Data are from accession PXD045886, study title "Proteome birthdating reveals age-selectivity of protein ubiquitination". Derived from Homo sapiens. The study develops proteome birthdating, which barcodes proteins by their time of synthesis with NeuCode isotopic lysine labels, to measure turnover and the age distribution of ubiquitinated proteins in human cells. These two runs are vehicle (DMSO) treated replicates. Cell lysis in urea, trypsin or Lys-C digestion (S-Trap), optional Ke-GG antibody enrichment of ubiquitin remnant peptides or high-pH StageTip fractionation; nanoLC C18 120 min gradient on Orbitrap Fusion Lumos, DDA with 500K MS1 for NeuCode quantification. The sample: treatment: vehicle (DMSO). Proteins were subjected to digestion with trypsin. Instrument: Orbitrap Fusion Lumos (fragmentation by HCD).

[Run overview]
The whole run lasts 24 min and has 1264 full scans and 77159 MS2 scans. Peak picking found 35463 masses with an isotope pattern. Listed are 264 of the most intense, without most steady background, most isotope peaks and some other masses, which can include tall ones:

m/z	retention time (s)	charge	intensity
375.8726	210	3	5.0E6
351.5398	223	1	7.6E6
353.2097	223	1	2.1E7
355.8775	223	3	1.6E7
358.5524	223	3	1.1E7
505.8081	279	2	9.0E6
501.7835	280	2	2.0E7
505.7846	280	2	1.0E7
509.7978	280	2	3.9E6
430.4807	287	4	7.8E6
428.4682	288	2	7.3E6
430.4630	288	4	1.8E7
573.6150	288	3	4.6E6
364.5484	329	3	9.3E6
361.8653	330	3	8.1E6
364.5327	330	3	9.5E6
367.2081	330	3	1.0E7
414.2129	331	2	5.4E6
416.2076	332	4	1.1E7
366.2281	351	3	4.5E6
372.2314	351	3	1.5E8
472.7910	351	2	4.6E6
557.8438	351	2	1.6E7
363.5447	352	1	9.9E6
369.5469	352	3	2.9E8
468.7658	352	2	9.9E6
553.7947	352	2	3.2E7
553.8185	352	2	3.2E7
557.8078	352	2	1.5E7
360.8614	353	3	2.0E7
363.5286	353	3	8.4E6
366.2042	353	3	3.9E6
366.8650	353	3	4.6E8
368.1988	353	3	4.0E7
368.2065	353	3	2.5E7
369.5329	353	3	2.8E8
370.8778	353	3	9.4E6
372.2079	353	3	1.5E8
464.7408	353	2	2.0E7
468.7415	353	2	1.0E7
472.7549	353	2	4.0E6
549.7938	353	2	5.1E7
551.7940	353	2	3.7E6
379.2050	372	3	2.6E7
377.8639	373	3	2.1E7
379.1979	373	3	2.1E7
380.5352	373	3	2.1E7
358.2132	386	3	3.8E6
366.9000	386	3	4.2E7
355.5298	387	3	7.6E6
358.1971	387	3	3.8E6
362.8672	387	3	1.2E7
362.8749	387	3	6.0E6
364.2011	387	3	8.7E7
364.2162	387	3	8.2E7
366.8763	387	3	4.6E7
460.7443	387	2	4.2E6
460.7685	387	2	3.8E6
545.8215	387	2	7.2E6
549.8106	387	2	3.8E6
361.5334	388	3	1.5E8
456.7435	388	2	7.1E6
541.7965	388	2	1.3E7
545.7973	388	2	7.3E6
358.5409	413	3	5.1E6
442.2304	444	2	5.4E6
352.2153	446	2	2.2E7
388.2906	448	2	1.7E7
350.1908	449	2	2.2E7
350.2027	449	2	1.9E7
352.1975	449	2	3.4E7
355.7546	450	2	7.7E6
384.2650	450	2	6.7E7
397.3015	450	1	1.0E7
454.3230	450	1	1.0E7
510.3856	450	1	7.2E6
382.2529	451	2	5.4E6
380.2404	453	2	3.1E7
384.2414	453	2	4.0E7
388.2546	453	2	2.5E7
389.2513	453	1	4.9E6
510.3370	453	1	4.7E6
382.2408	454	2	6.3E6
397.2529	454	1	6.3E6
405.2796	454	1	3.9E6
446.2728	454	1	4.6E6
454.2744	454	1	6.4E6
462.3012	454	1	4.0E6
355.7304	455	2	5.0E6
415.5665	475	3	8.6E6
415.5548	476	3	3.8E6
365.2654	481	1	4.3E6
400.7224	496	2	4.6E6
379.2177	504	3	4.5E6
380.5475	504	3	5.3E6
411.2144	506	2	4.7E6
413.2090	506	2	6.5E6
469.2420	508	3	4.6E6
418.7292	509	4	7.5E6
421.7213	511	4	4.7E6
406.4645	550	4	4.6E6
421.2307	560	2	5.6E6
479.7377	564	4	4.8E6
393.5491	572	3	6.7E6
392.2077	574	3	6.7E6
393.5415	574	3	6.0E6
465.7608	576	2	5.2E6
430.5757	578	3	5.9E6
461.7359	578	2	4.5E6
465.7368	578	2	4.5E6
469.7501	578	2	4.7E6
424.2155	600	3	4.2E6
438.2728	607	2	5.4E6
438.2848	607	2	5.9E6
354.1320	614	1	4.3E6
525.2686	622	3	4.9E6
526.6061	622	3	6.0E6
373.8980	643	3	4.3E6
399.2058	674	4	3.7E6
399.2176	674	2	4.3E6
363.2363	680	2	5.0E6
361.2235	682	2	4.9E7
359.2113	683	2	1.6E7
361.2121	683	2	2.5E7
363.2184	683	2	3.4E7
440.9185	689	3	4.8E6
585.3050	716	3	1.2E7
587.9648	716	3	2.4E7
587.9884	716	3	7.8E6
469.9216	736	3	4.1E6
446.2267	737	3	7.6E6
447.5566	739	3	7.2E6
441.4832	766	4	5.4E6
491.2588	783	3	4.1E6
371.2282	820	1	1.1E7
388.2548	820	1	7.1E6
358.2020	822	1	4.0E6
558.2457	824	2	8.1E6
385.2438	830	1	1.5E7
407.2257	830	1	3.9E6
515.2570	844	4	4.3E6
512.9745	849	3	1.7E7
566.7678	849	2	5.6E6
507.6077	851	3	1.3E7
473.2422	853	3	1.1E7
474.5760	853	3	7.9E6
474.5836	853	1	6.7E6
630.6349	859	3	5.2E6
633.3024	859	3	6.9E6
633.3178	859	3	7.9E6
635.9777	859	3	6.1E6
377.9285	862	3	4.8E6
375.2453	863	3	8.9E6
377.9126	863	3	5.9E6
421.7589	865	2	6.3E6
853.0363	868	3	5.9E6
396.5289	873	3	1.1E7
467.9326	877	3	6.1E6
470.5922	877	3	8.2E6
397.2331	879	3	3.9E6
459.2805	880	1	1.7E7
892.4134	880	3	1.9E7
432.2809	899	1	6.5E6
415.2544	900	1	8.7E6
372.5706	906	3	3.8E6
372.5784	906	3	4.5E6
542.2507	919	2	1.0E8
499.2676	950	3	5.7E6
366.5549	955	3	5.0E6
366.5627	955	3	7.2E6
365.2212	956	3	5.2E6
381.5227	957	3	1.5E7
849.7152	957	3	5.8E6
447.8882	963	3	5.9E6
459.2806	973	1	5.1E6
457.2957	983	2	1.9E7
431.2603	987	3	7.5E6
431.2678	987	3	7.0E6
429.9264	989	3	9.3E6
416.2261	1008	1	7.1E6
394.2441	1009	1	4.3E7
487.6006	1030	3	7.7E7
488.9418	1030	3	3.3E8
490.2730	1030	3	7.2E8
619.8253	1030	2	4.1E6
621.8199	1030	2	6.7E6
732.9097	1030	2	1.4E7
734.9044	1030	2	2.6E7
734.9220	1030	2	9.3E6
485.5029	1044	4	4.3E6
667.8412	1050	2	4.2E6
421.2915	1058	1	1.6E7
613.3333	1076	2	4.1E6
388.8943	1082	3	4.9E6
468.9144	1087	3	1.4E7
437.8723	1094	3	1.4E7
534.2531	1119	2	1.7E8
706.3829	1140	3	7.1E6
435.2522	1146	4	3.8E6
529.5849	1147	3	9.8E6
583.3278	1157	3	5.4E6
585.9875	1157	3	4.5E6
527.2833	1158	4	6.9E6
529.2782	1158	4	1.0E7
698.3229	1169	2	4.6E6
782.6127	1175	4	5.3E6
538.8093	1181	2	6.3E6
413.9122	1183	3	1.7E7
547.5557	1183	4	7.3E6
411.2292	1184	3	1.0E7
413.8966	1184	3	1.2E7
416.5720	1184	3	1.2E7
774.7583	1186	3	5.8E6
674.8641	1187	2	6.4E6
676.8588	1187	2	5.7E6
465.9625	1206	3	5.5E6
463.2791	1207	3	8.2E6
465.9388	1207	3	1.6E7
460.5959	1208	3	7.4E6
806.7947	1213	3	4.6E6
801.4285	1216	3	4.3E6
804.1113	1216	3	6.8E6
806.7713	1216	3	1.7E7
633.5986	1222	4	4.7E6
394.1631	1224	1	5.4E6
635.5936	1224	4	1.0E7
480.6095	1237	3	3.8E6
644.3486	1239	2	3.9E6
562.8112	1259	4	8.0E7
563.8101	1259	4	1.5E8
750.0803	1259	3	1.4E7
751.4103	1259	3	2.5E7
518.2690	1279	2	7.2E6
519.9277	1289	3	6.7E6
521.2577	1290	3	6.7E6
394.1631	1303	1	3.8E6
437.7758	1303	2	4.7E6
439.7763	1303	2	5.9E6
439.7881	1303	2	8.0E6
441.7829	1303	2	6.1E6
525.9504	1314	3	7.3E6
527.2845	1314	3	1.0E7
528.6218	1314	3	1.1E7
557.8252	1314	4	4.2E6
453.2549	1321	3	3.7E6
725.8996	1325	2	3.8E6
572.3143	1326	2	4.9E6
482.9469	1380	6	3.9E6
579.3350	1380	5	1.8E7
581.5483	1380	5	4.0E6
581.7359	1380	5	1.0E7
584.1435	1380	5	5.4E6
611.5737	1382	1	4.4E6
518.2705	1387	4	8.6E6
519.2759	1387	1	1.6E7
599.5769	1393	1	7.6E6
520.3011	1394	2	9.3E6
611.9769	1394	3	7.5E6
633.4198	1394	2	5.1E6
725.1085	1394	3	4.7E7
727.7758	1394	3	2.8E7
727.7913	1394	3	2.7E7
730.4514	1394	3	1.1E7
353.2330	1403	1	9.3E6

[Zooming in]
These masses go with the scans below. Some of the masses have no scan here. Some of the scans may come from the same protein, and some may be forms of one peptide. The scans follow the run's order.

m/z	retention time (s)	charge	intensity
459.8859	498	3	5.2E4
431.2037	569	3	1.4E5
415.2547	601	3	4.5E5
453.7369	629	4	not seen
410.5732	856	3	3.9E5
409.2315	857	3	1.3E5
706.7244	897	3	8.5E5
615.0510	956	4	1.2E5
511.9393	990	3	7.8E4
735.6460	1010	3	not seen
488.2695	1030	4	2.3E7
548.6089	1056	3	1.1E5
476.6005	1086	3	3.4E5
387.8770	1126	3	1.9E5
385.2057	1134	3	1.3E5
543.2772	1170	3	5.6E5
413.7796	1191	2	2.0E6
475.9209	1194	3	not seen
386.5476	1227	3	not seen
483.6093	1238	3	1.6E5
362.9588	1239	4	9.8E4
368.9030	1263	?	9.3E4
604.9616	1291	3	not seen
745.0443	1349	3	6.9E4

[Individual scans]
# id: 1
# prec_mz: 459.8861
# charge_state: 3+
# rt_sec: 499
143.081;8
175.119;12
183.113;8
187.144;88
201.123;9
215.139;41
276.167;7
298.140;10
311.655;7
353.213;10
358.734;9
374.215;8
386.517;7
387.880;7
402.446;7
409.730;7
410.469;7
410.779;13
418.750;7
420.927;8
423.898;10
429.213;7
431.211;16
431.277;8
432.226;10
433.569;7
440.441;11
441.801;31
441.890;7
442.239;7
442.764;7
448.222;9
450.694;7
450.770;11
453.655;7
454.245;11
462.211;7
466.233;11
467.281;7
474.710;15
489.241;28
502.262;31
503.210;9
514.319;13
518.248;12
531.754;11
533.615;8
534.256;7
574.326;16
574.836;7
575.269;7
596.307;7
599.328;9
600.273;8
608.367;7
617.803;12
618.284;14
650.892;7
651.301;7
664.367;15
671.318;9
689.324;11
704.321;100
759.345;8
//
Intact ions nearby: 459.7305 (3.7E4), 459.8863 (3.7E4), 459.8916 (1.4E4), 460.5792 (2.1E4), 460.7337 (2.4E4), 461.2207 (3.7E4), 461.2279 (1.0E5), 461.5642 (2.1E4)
Possible identities:
* EVSMK(+114.04)AEDAQR (confidence 99%)
Assigned peaks: y1 = 175.119; y3 = 374.215; y4 = 489.241; y5 = 618.284; y7(2+) = 466.233; y8(2+) = 531.754; y9(2+) = 575.269; b5 = 689.324; y5-18 = 600.273; b3-18 = 298.140; b5-18 = 671.318; a2 = 201.123

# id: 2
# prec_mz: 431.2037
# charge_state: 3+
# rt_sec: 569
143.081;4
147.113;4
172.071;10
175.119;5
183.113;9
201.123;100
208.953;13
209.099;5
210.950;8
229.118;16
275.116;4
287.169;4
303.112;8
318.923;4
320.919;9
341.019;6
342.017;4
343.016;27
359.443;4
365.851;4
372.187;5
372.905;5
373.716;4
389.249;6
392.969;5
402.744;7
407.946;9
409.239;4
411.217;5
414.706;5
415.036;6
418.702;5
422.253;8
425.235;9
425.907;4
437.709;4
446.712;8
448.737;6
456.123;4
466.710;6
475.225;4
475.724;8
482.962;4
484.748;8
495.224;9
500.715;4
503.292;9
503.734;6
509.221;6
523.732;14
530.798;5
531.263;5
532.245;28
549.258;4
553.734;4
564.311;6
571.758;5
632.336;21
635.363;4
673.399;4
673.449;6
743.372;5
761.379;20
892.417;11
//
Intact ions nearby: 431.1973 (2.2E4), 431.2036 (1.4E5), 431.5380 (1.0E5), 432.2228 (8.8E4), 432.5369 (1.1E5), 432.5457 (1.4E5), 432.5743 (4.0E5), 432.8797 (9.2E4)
Possible identities:
* DLGNMEENK(+114.04)K (confidence 85%)
* DLGNMEENKK(+114.04) (confidence 10%)
Localization is not certain.
Assigned peaks, assuming the first: y1 = 147.113; y2 = 389.249; y3 = 503.292; y4 = 632.336; y5 = 761.379; y6 = 892.417; y6(2+) = 446.712; y7(2+) = 503.734; y8(2+) = 532.245; b2 = 229.118; y5-18 = 743.372; y5-18(2+) = 372.187; y6-18(2+) = 437.709; y7-17(2+) = 495.224; y8-17(2+) = 523.732; a2 = 201.123; internal-GN = 172.071; internal-GNM = 303.112

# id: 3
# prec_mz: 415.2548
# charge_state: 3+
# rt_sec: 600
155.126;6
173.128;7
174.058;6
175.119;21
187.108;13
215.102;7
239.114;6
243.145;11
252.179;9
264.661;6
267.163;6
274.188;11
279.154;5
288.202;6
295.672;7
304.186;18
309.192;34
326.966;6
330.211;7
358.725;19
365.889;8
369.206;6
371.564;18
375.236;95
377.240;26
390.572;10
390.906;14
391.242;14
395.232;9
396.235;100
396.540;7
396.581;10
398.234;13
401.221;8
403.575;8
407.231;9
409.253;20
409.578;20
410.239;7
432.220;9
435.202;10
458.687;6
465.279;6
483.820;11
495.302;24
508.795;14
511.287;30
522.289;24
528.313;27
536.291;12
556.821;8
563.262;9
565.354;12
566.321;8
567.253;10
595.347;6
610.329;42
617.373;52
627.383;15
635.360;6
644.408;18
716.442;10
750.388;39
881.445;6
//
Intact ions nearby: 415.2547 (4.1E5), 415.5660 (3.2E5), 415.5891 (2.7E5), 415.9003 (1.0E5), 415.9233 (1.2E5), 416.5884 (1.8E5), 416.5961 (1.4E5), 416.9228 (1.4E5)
Possible identities:
* KVSVNVK(+114.04)TVR (confidence 99%)
Assigned peaks: y1 = 175.119; y2 = 274.188; y3 = 375.236; y4 = 617.373; y4(2+) = 309.192; y5 = 716.442; y5(2+) = 358.725; y7(2+) = 465.279; y8(2+) = 508.795; b5 = 528.313; b5(2+) = 264.661; b6 = 627.383; y6-17(2+) = 407.231; b5-17 = 511.287; precursor-18(3+) = 409.253; precursor-17(3+) = 409.578

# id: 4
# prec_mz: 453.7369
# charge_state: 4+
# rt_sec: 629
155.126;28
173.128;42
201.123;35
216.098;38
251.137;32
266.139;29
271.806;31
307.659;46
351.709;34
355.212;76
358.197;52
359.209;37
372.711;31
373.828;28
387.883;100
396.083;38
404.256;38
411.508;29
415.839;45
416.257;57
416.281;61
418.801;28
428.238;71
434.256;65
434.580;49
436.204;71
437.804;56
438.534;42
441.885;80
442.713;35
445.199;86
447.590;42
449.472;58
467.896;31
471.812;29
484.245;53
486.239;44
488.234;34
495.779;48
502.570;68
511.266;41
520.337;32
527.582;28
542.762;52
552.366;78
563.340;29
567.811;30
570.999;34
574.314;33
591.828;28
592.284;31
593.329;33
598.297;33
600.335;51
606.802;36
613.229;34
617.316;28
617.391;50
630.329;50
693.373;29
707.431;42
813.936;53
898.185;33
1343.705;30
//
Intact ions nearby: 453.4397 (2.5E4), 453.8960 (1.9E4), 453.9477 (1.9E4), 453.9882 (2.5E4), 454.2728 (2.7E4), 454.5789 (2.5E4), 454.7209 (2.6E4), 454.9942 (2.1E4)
Possible identities: unknown

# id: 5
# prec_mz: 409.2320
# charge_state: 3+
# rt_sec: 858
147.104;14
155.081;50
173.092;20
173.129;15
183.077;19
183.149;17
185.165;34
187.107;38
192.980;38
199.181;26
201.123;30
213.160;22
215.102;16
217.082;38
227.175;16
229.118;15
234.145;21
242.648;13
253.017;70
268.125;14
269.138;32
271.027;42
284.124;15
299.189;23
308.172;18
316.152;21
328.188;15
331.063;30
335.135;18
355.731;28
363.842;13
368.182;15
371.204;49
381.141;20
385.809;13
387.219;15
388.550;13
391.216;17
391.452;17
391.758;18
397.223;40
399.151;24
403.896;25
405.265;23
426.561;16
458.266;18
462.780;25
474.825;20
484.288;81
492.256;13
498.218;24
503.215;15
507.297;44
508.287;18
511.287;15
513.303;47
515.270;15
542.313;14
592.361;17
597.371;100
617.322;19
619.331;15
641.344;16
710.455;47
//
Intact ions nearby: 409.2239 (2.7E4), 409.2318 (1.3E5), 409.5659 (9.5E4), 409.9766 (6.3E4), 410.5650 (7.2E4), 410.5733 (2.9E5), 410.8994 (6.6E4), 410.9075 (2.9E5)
Possible identities:
* EATDVIIIHSK (confidence 99%)
Assigned peaks: y2 = 234.145; y3 = 371.204; y4 = 484.288; y4(2+) = 242.648; y5 = 597.371; y5(2+) = 299.189; y6 = 710.455; y6(2+) = 355.731; y7(2+) = 405.265; y8(2+) = 462.780; y9(2+) = 513.303; b2-18 = 183.077; b3-18 = 284.124; b4-18 = 399.151; b5-18 = 498.218; a2 = 173.092; internal-TDV = 316.152; internal-DVI = 328.188

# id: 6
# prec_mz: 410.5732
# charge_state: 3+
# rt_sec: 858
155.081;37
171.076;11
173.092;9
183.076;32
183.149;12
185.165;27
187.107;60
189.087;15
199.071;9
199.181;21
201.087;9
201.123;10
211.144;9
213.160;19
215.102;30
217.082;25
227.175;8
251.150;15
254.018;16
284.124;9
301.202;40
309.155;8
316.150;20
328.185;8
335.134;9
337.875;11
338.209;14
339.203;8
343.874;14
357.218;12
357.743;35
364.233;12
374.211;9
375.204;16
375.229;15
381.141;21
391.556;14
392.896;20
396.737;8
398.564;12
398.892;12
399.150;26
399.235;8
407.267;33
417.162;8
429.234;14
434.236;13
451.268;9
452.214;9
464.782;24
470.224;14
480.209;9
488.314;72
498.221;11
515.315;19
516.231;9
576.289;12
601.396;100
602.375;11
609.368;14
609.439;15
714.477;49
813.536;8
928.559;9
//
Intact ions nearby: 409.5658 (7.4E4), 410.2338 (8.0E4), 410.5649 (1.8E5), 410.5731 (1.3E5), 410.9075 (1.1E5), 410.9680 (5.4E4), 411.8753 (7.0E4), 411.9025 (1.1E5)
Against scan 5, the neutral mass is about 4.02 Da heavier. Moved by the same mass, divided by the ion's charge: that scan's y3 to 375.229, y4 to 488.314, y5 to 601.396, y5(2+) to 301.202, y6 to 714.477.
Possible identities:
* EATDVIIIHSK(+4.03) (confidence 99%)
Assigned peaks: y3 = 375.229; y4 = 488.314; y5 = 601.396; y5(2+) = 301.202; y6 = 714.477; y6(2+) = 357.743; y9(2+) = 515.315; b2 = 201.087; b4 = 417.162; b5 = 516.231; y3-18 = 357.218; b2-18 = 183.076; b3-18 = 284.124; b4-18 = 399.150; b5-18 = 498.221; a2 = 173.092; internal-TDV = 316.150; internal-DVI = 328.185; internal-IIH = 364.233; internal-TDVI = 429.234; internal-IIHS = 451.268

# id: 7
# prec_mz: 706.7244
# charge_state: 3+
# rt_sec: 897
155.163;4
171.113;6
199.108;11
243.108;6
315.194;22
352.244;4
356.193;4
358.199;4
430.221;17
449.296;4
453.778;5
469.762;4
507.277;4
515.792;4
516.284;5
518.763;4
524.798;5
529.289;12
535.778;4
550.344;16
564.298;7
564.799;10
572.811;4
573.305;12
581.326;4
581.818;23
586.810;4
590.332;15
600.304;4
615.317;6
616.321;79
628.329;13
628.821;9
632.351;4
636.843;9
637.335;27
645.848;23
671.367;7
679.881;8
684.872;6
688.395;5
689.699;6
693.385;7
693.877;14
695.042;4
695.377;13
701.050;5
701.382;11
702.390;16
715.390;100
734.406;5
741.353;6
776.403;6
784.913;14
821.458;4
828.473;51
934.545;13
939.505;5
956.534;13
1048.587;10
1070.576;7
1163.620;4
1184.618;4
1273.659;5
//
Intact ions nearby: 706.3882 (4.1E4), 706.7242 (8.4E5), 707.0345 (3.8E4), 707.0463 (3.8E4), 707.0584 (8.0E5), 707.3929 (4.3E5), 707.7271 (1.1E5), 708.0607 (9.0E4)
Possible identities: unidentified

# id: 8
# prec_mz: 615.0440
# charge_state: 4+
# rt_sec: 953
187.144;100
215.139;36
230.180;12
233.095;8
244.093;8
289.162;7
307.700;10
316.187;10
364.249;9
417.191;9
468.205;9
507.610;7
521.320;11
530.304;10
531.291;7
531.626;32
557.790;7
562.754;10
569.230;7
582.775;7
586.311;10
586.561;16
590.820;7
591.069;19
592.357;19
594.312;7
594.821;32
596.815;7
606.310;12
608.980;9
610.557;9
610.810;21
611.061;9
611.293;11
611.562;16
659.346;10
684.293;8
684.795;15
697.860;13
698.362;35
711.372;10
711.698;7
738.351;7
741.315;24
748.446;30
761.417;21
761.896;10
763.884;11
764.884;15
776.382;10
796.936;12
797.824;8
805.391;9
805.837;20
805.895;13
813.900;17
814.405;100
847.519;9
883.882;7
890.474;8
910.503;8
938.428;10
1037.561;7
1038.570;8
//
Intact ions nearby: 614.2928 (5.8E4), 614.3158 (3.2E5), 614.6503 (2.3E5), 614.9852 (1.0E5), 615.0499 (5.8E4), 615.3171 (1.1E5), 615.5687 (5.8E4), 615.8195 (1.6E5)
Possible identities:
* HIDC(+57.02)AHVYQNENEVGVAIQEK(+4.03) (confidence 85%)
* other (confidence 15%)
Assigned peaks: y4 = 521.320; y5 = 592.357; y7 = 748.446; y8 = 847.519; b7(2+) = 417.191; b9(2+) = 562.754; b11(2+) = 684.293; b12(2+) = 741.315; b13(2+) = 805.837; b15(2+) = 883.882

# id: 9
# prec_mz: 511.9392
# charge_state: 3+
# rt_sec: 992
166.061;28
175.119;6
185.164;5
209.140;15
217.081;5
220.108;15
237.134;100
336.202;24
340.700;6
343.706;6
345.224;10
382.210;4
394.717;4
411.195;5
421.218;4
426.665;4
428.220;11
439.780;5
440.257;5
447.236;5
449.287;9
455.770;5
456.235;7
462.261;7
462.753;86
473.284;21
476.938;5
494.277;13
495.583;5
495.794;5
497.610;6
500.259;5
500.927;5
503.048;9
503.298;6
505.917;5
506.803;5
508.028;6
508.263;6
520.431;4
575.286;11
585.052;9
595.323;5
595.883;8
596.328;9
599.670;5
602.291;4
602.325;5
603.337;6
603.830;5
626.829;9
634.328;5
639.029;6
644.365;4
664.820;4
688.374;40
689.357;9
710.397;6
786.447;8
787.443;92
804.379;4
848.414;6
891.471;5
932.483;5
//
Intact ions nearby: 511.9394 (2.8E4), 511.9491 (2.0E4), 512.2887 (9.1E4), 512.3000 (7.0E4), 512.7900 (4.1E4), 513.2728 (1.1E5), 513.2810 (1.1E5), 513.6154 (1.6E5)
Possible identities:
* LK(+114.04)FLNDSEQVAR (confidence 90%)
Assigned peaks: y1 = 175.119; y3 = 345.224; y4 = 473.284; y5 = 602.325; y6 = 689.357; y7 = 804.379; b3 = 503.298; b7 = 932.483

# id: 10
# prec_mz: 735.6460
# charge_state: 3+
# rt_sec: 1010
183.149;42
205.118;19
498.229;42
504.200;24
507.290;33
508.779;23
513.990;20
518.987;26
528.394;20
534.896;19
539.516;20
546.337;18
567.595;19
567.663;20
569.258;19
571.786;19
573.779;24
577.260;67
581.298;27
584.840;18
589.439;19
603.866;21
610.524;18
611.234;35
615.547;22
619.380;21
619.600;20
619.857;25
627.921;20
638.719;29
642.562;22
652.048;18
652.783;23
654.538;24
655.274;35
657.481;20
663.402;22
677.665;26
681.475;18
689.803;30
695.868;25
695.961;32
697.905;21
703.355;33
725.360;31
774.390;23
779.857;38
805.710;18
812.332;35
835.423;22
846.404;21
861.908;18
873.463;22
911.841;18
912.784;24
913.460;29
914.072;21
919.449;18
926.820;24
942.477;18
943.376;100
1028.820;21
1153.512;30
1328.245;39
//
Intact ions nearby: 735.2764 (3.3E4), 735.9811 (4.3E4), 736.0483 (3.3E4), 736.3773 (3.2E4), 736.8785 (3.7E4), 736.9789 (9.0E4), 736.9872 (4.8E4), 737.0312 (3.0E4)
Possible identities:
* ETMC(+57.02)SSK(+114.04)NPIMSQC(+57.02)FDR (confidence 60%)
* other (confidence 40%)
Assigned peaks: y6 = 812.332; y7 = 943.376; y9 = 1153.512; y9(2+) = 577.260

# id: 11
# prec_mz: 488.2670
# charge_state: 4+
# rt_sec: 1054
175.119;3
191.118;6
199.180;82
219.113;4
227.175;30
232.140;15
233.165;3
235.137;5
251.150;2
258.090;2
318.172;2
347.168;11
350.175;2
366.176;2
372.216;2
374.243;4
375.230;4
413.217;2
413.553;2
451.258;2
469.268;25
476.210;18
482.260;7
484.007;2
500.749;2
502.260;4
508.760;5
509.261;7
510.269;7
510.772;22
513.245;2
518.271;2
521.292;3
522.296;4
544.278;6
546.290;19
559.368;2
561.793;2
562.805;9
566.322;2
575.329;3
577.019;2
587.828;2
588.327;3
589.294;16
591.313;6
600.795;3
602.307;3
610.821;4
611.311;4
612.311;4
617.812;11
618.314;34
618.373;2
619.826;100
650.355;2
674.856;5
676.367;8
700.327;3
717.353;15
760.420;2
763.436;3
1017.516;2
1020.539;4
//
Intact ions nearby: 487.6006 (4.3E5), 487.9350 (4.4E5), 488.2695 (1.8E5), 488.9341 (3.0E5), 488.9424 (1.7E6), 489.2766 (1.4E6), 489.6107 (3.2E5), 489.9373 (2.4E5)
Possible identities: unidentified

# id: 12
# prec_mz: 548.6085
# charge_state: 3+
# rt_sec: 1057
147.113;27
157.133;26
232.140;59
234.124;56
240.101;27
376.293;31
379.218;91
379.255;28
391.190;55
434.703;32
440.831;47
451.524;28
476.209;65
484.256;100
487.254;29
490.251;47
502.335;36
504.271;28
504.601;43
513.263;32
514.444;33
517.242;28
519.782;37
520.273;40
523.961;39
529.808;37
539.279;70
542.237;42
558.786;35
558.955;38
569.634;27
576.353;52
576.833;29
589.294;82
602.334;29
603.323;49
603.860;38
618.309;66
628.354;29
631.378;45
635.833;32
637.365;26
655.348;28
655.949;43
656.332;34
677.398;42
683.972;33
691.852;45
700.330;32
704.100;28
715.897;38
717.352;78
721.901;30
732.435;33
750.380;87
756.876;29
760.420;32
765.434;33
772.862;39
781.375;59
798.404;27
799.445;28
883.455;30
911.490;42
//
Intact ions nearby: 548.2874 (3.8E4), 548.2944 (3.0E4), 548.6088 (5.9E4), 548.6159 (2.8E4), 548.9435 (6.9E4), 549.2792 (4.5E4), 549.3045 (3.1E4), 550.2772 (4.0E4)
Possible identities:
* NFK(+114.04)VM(+15.99)IYQDEVK (confidence 98%)
Assigned peaks: y1 = 147.113; y4 = 490.251; y5 = 618.309; y6 = 781.375; y6(2+) = 391.190; y10(2+) = 691.852; b4 = 603.323; y11-17(2+) = 756.876; b6-64 = 799.445; a2 = 234.124

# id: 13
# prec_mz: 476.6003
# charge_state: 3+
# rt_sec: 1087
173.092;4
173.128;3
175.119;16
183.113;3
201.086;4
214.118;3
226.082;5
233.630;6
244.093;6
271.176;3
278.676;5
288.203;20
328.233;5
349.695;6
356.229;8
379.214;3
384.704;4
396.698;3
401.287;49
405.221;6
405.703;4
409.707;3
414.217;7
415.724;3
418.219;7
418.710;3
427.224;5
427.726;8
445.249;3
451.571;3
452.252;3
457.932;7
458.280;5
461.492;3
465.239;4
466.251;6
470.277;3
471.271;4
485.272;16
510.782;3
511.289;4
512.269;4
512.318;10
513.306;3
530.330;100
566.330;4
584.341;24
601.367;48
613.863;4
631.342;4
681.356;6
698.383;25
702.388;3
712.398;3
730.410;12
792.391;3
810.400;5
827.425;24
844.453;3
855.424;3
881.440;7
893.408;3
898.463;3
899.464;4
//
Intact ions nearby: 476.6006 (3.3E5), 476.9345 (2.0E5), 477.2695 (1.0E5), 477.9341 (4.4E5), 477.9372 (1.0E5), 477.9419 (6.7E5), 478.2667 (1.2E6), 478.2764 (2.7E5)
Possible identities:
* K(+114.04)LEVNEAELLR (confidence 99%)
Assigned peaks: y1 = 175.119; y2 = 288.203; y3 = 401.287; y4 = 530.330; y5 = 601.367; y6 = 730.410; y7 = 844.453; b2 = 356.229; b3 = 485.272; b4 = 584.341; b5 = 698.383; b5(2+) = 349.695; b6 = 827.425; b6(2+) = 414.217; b7 = 898.463; y2-17 = 271.176; y4-18 = 512.318; y4-17 = 513.306; y6-18 = 712.398; b4-18 = 566.330; b5-17 = 681.356; b6-17 = 810.400; b6-17(2+) = 405.703; b7-17 = 881.440; a2 = 328.233; internal-EA-28 = 173.092; internal-EA = 201.086; internal-VN = 214.118; internal-NE-18 = 226.082; internal-NE = 244.093

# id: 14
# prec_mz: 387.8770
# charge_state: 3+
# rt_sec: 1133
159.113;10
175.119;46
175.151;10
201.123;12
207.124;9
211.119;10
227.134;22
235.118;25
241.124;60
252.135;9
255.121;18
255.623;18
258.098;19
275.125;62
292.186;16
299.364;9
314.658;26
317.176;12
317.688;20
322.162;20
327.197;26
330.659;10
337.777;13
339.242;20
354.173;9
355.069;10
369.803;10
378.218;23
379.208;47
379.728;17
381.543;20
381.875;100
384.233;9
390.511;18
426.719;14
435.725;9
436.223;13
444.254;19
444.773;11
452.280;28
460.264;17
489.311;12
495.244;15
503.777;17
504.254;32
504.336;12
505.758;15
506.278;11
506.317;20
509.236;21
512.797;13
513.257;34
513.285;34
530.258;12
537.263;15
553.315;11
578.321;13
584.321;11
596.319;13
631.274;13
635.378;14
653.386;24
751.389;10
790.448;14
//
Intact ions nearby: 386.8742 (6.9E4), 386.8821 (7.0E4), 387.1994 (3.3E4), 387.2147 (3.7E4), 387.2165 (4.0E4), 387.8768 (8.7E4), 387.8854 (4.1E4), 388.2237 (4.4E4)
Possible identities:
* HHPHFLTHK(+8.01) (confidence 99%)
Assigned peaks: y2 = 292.186; y4 = 506.317; y5 = 653.386; y5(2+) = 327.197; y6 = 790.448; y7(2+) = 444.254; b2 = 275.125; b4 = 509.236; b4(2+) = 255.121; b7(2+) = 435.725; b8(2+) = 504.254; y5-18 = 635.378; y8-18(2+) = 503.777; b7-18(2+) = 426.719; b8-18(2+) = 495.244; precursor-18(3+) = 381.875; internal-PHFLT = 596.319

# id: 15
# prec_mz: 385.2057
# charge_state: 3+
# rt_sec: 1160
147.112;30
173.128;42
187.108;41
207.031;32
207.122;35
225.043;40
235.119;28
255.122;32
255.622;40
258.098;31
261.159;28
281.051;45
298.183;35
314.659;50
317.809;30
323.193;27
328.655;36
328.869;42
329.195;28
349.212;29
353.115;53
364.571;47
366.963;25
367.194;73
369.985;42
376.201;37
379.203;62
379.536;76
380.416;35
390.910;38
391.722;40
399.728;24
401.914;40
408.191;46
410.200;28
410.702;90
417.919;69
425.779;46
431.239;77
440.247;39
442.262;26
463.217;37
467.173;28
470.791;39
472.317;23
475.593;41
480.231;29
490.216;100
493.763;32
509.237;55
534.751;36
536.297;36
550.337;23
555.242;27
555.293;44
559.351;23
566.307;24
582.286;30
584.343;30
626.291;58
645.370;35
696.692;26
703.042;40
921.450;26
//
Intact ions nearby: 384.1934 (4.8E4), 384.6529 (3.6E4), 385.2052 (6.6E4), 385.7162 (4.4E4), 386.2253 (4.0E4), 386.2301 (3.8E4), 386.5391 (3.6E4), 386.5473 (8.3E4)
Compared with scan 14, the neutral mass is about 8.01 Da lighter. Shared peaks include scan 14's b4 and b4(2+). Moved by the same mass, divided by the ion's charge: that scan's y5 to 645.370, y5(2+) to 323.193, y7(2+) to 440.247.
Possible identities:
* HHPHFLTHK (confidence 95%)
Assigned peaks: y1 = 147.112; y5 = 645.370; y5(2+) = 323.193; y6(2+) = 391.722; y7(2+) = 440.247; b4 = 509.237; b4(2+) = 255.122; b5(2+) = 328.655; y7-18(2+) = 431.239; precursor-18(3+) = 379.203; precursor-17(3+) = 379.536

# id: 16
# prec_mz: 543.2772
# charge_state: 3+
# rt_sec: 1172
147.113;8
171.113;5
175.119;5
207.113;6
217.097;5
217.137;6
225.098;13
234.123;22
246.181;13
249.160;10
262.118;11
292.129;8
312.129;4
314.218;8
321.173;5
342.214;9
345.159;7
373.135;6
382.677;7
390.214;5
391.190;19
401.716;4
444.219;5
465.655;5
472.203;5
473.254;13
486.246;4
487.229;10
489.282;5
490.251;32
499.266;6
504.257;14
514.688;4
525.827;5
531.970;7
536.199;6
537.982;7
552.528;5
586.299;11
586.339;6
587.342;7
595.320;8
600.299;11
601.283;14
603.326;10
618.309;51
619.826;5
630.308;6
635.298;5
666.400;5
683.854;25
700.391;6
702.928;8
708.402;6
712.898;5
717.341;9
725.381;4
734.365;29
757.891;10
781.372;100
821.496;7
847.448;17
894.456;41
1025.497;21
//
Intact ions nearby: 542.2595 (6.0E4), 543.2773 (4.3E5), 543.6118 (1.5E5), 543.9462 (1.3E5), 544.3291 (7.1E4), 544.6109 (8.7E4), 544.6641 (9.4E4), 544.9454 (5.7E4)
Compared with scan 12, the neutral mass is about 15.99 Da lighter. The peaks in common include scan 12's b4, y1, y4, y5, y6 and y6(2+). Shifted by that mass, divided by the ion's charge: that scan's y10(2+) to 683.854.
Possible identities:
* NFK(+114.04)VMIYQDEVK (confidence 99%)
Assigned peaks: y1 = 147.113; y2 = 246.181; y4 = 490.251; y5 = 618.309; y6 = 781.372; y6(2+) = 391.190; y7 = 894.456; y8 = 1025.497; y10(2+) = 683.854; b2 = 262.118; b3 = 504.257; b4 = 603.326; b5 = 734.365; b6 = 847.448; y5-18 = 600.299; y5-17 = 601.283; y6-17(2+) = 382.677; b3-18 = 486.246; b3-17 = 487.229; b4-17 = 586.299; b5-17 = 717.341; a2 = 234.123; internal-YQ = 292.129; internal-K(+114.04)V-28 = 314.218; internal-K(+114.04)V = 342.214; internal-QDE = 373.135; internal-FK(+114.04) = 390.214; internal-QDEV = 472.203; internal-K(+114.04)VM = 473.254; internal-FK(+114.04)V = 489.282; internal-YQDE = 536.199; internal-K(+114.04)VMI = 586.339

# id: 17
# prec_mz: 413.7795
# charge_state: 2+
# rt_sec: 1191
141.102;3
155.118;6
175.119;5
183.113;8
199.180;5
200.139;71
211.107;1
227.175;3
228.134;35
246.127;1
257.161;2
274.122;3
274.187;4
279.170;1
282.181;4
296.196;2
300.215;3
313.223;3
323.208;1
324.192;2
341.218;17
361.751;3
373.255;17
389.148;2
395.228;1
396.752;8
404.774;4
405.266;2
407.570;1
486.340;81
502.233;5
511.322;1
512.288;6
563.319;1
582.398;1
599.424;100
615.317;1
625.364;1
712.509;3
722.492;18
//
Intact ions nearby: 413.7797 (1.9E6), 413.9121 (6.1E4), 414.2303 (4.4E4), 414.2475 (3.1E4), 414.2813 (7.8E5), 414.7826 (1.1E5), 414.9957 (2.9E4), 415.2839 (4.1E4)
Possible identities:
* NLILVVR (confidence 90%)
Assigned peaks: y1 = 175.119; y2 = 274.187; y3 = 373.255; y4 = 486.340; y5 = 599.424; y5(2+) = 300.215; y6 = 712.509; b2 = 228.134; b3 = 341.218; y2-17 = 257.161; y5-17 = 582.398; b2-17 = 211.107; b3-18 = 323.208; b3-17 = 324.192; a2 = 200.139; a3 = 313.223; precursor-18(2+) = 404.774; precursor-17(2+) = 405.266; internal-LI-28 = 199.180; internal-LI = 227.175

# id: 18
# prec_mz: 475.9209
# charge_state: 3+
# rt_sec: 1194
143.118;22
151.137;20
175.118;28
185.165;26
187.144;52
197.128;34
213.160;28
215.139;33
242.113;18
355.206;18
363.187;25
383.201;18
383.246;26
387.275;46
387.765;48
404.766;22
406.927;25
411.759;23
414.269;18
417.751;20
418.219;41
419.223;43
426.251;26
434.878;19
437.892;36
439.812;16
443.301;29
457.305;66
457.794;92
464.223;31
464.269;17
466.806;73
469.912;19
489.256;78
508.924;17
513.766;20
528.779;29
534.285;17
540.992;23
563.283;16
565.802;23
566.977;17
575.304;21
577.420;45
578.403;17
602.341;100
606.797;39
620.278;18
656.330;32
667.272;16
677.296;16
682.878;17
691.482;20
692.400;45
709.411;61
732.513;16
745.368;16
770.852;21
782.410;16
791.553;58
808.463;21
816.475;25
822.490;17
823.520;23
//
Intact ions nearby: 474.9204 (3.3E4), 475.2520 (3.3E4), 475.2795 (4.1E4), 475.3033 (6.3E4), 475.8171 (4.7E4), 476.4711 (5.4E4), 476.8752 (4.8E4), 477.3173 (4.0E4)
Possible identities: unknown

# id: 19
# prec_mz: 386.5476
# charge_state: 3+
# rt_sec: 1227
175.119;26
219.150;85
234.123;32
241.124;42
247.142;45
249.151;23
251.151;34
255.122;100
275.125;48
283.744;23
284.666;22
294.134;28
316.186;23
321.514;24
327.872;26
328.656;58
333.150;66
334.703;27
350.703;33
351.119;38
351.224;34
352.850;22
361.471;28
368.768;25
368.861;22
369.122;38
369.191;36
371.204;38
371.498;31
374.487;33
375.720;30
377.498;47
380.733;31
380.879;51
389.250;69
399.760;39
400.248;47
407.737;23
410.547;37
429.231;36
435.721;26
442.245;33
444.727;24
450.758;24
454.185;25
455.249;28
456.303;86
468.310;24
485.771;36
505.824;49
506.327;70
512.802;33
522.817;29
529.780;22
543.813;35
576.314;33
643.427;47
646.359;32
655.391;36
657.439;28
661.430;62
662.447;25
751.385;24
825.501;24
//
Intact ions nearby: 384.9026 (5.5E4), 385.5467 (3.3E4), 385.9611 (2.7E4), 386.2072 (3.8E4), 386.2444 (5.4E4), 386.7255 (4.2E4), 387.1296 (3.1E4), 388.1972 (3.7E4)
Possible identities:
* HHPHFLTHK(+4.03) (confidence 35%)
* other (confidence 65%)
Assigned peaks: b2 = 275.125; b4(2+) = 255.122; b5(2+) = 328.656; b7(2+) = 435.721; b6-18 = 751.385

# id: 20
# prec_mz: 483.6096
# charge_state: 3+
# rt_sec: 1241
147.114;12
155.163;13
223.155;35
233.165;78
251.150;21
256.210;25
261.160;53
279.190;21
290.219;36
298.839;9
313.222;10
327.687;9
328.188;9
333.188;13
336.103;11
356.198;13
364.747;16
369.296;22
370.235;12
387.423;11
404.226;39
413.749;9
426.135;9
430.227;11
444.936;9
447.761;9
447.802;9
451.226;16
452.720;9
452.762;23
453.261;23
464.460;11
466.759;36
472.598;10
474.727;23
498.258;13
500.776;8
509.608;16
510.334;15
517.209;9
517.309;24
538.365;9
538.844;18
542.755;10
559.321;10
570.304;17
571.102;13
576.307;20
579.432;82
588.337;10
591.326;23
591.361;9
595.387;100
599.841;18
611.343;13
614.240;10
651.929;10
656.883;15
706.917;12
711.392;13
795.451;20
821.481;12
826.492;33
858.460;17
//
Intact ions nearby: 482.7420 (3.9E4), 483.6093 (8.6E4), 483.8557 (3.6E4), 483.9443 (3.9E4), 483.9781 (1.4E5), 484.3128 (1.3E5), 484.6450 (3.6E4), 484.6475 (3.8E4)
Possible identities:
* HLQVIFGHLAASR (confidence 99%)
Assigned peaks: y3 = 333.188; y4 = 404.226; y5 = 517.309; y6(2+) = 327.687; y7 = 711.392; y7(2+) = 356.198; y8 = 858.460; y11(2+) = 599.841; b2 = 251.150; b5 = 591.361; b7 = 795.451; b8(2+) = 466.759; y11-17(2+) = 591.326; a2 = 223.155

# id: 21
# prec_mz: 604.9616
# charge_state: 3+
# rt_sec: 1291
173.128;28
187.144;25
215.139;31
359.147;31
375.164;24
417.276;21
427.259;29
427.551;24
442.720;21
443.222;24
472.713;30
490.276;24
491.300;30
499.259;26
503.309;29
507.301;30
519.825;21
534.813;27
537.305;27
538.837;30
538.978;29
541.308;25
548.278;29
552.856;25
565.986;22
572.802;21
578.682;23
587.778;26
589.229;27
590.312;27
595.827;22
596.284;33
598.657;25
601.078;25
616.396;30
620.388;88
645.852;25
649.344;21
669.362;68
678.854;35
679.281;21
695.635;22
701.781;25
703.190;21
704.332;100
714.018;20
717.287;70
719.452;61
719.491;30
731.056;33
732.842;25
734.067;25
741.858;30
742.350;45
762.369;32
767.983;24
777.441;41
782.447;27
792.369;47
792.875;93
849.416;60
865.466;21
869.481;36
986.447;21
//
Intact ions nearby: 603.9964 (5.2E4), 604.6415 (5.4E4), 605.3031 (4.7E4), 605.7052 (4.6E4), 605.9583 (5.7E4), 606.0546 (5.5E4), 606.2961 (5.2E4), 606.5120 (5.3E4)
Possible identities:
* QAEMEGAVQSIQGELSK(+8.01) (confidence 65%)
* other (confidence 35%)
Assigned peaks: y5 = 541.308; y6 = 669.362; y7 = 782.447; y8 = 869.481; b5 = 589.229; b7 = 717.287

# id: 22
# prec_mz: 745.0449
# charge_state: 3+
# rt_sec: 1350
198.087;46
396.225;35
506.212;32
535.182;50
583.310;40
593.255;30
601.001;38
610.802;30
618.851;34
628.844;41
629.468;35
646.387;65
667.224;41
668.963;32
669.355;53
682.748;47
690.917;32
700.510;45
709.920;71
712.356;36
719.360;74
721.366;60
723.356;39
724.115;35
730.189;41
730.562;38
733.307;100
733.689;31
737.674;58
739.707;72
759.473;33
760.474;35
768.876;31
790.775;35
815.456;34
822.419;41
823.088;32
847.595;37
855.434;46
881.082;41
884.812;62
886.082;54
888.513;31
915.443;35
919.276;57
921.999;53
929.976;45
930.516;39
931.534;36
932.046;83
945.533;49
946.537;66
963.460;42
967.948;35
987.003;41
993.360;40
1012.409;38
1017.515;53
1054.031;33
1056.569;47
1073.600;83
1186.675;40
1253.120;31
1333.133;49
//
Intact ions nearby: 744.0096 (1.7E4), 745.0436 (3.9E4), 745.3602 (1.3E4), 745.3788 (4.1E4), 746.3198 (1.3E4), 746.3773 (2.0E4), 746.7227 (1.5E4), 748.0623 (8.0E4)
Possible identities:
* QAEM(+15.99)EGAVQSIQGELSKLGK(+114.04) (confidence 70%)
* QAEM(+15.99)EGAVQSIQGELSK(+114.04)LGK (confidence 15%)
Localization is not certain.
Assigned peaks, assuming the first: y5 = 646.387; y6 = 759.473; y7 = 888.513; y8 = 945.533; y9 = 1073.600; y10 = 1186.675; y18(2+) = 1017.515; b19(2+) = 987.003; y9-17 = 1056.569; y11-17(2+) = 628.844

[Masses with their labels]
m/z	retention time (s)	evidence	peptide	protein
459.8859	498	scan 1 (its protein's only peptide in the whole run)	EVSMK(+114.04)AEDAQR	RP2 (rests on one peptide)
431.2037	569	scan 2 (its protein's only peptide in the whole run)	DLGNMEENK(+114.04)K (site uncertain)	ALCAM (rests on one peptide)
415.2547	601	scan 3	KVSVNVK(+114.04)TVR	CAVIN1
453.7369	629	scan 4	unknown	-
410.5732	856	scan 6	EATDVIIIHSK(+4.03)	ANPEP
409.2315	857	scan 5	EATDVIIIHSK	ANPEP
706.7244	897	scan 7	unknown	-
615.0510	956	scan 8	HIDC(+57.02)AHVYQNENEVGVAIQEK(+4.03)	AKR1B1
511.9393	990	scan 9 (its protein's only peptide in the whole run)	LK(+114.04)FLNDSEQVAR	TMUB1 (rests on one peptide)
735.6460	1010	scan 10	ETMC(+57.02)SSK(+114.04)NPIMSQC(+57.02)FDR (uncertain)	MYO1C, if the peptide is right
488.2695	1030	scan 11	unknown	-
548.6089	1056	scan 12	NFK(+114.04)VM(+15.99)IYQDEVK	CAVIN1
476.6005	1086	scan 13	K(+114.04)LEVNEAELLR	CAVIN1
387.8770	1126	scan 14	HHPHFLTHK(+8.01)	MYO1C
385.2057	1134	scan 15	HHPHFLTHK	MYO1C
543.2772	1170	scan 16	NFK(+114.04)VMIYQDEVK	CAVIN1
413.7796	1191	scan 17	NLILVVR	CLTC
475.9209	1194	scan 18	unknown	-
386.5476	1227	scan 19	HHPHFLTHK(+4.03) (only a guess)	MYO1C, if the peptide is right
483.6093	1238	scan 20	HLQVIFGHLAASR	USP9X
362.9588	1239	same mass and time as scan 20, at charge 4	HLQVIFGHLAASR	USP9X
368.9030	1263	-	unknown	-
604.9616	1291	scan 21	QAEMEGAVQSIQGELSK(+8.01) (uncertain)	CAVIN1, if the peptide is right
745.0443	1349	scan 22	QAEM(+15.99)EGAVQSIQGELSKLGK(+114.04) (site uncertain)	CAVIN1

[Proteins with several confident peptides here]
- Scans 3, 12, 13, 16 and 22: 4 peptides of Caveolae-associated protein 1 (CAVIN1, Q6NZI2). These scans cover residues 79-98, 116-125, 137-147 and 150-161 of its 390 residues. Scan 21 may belong here too.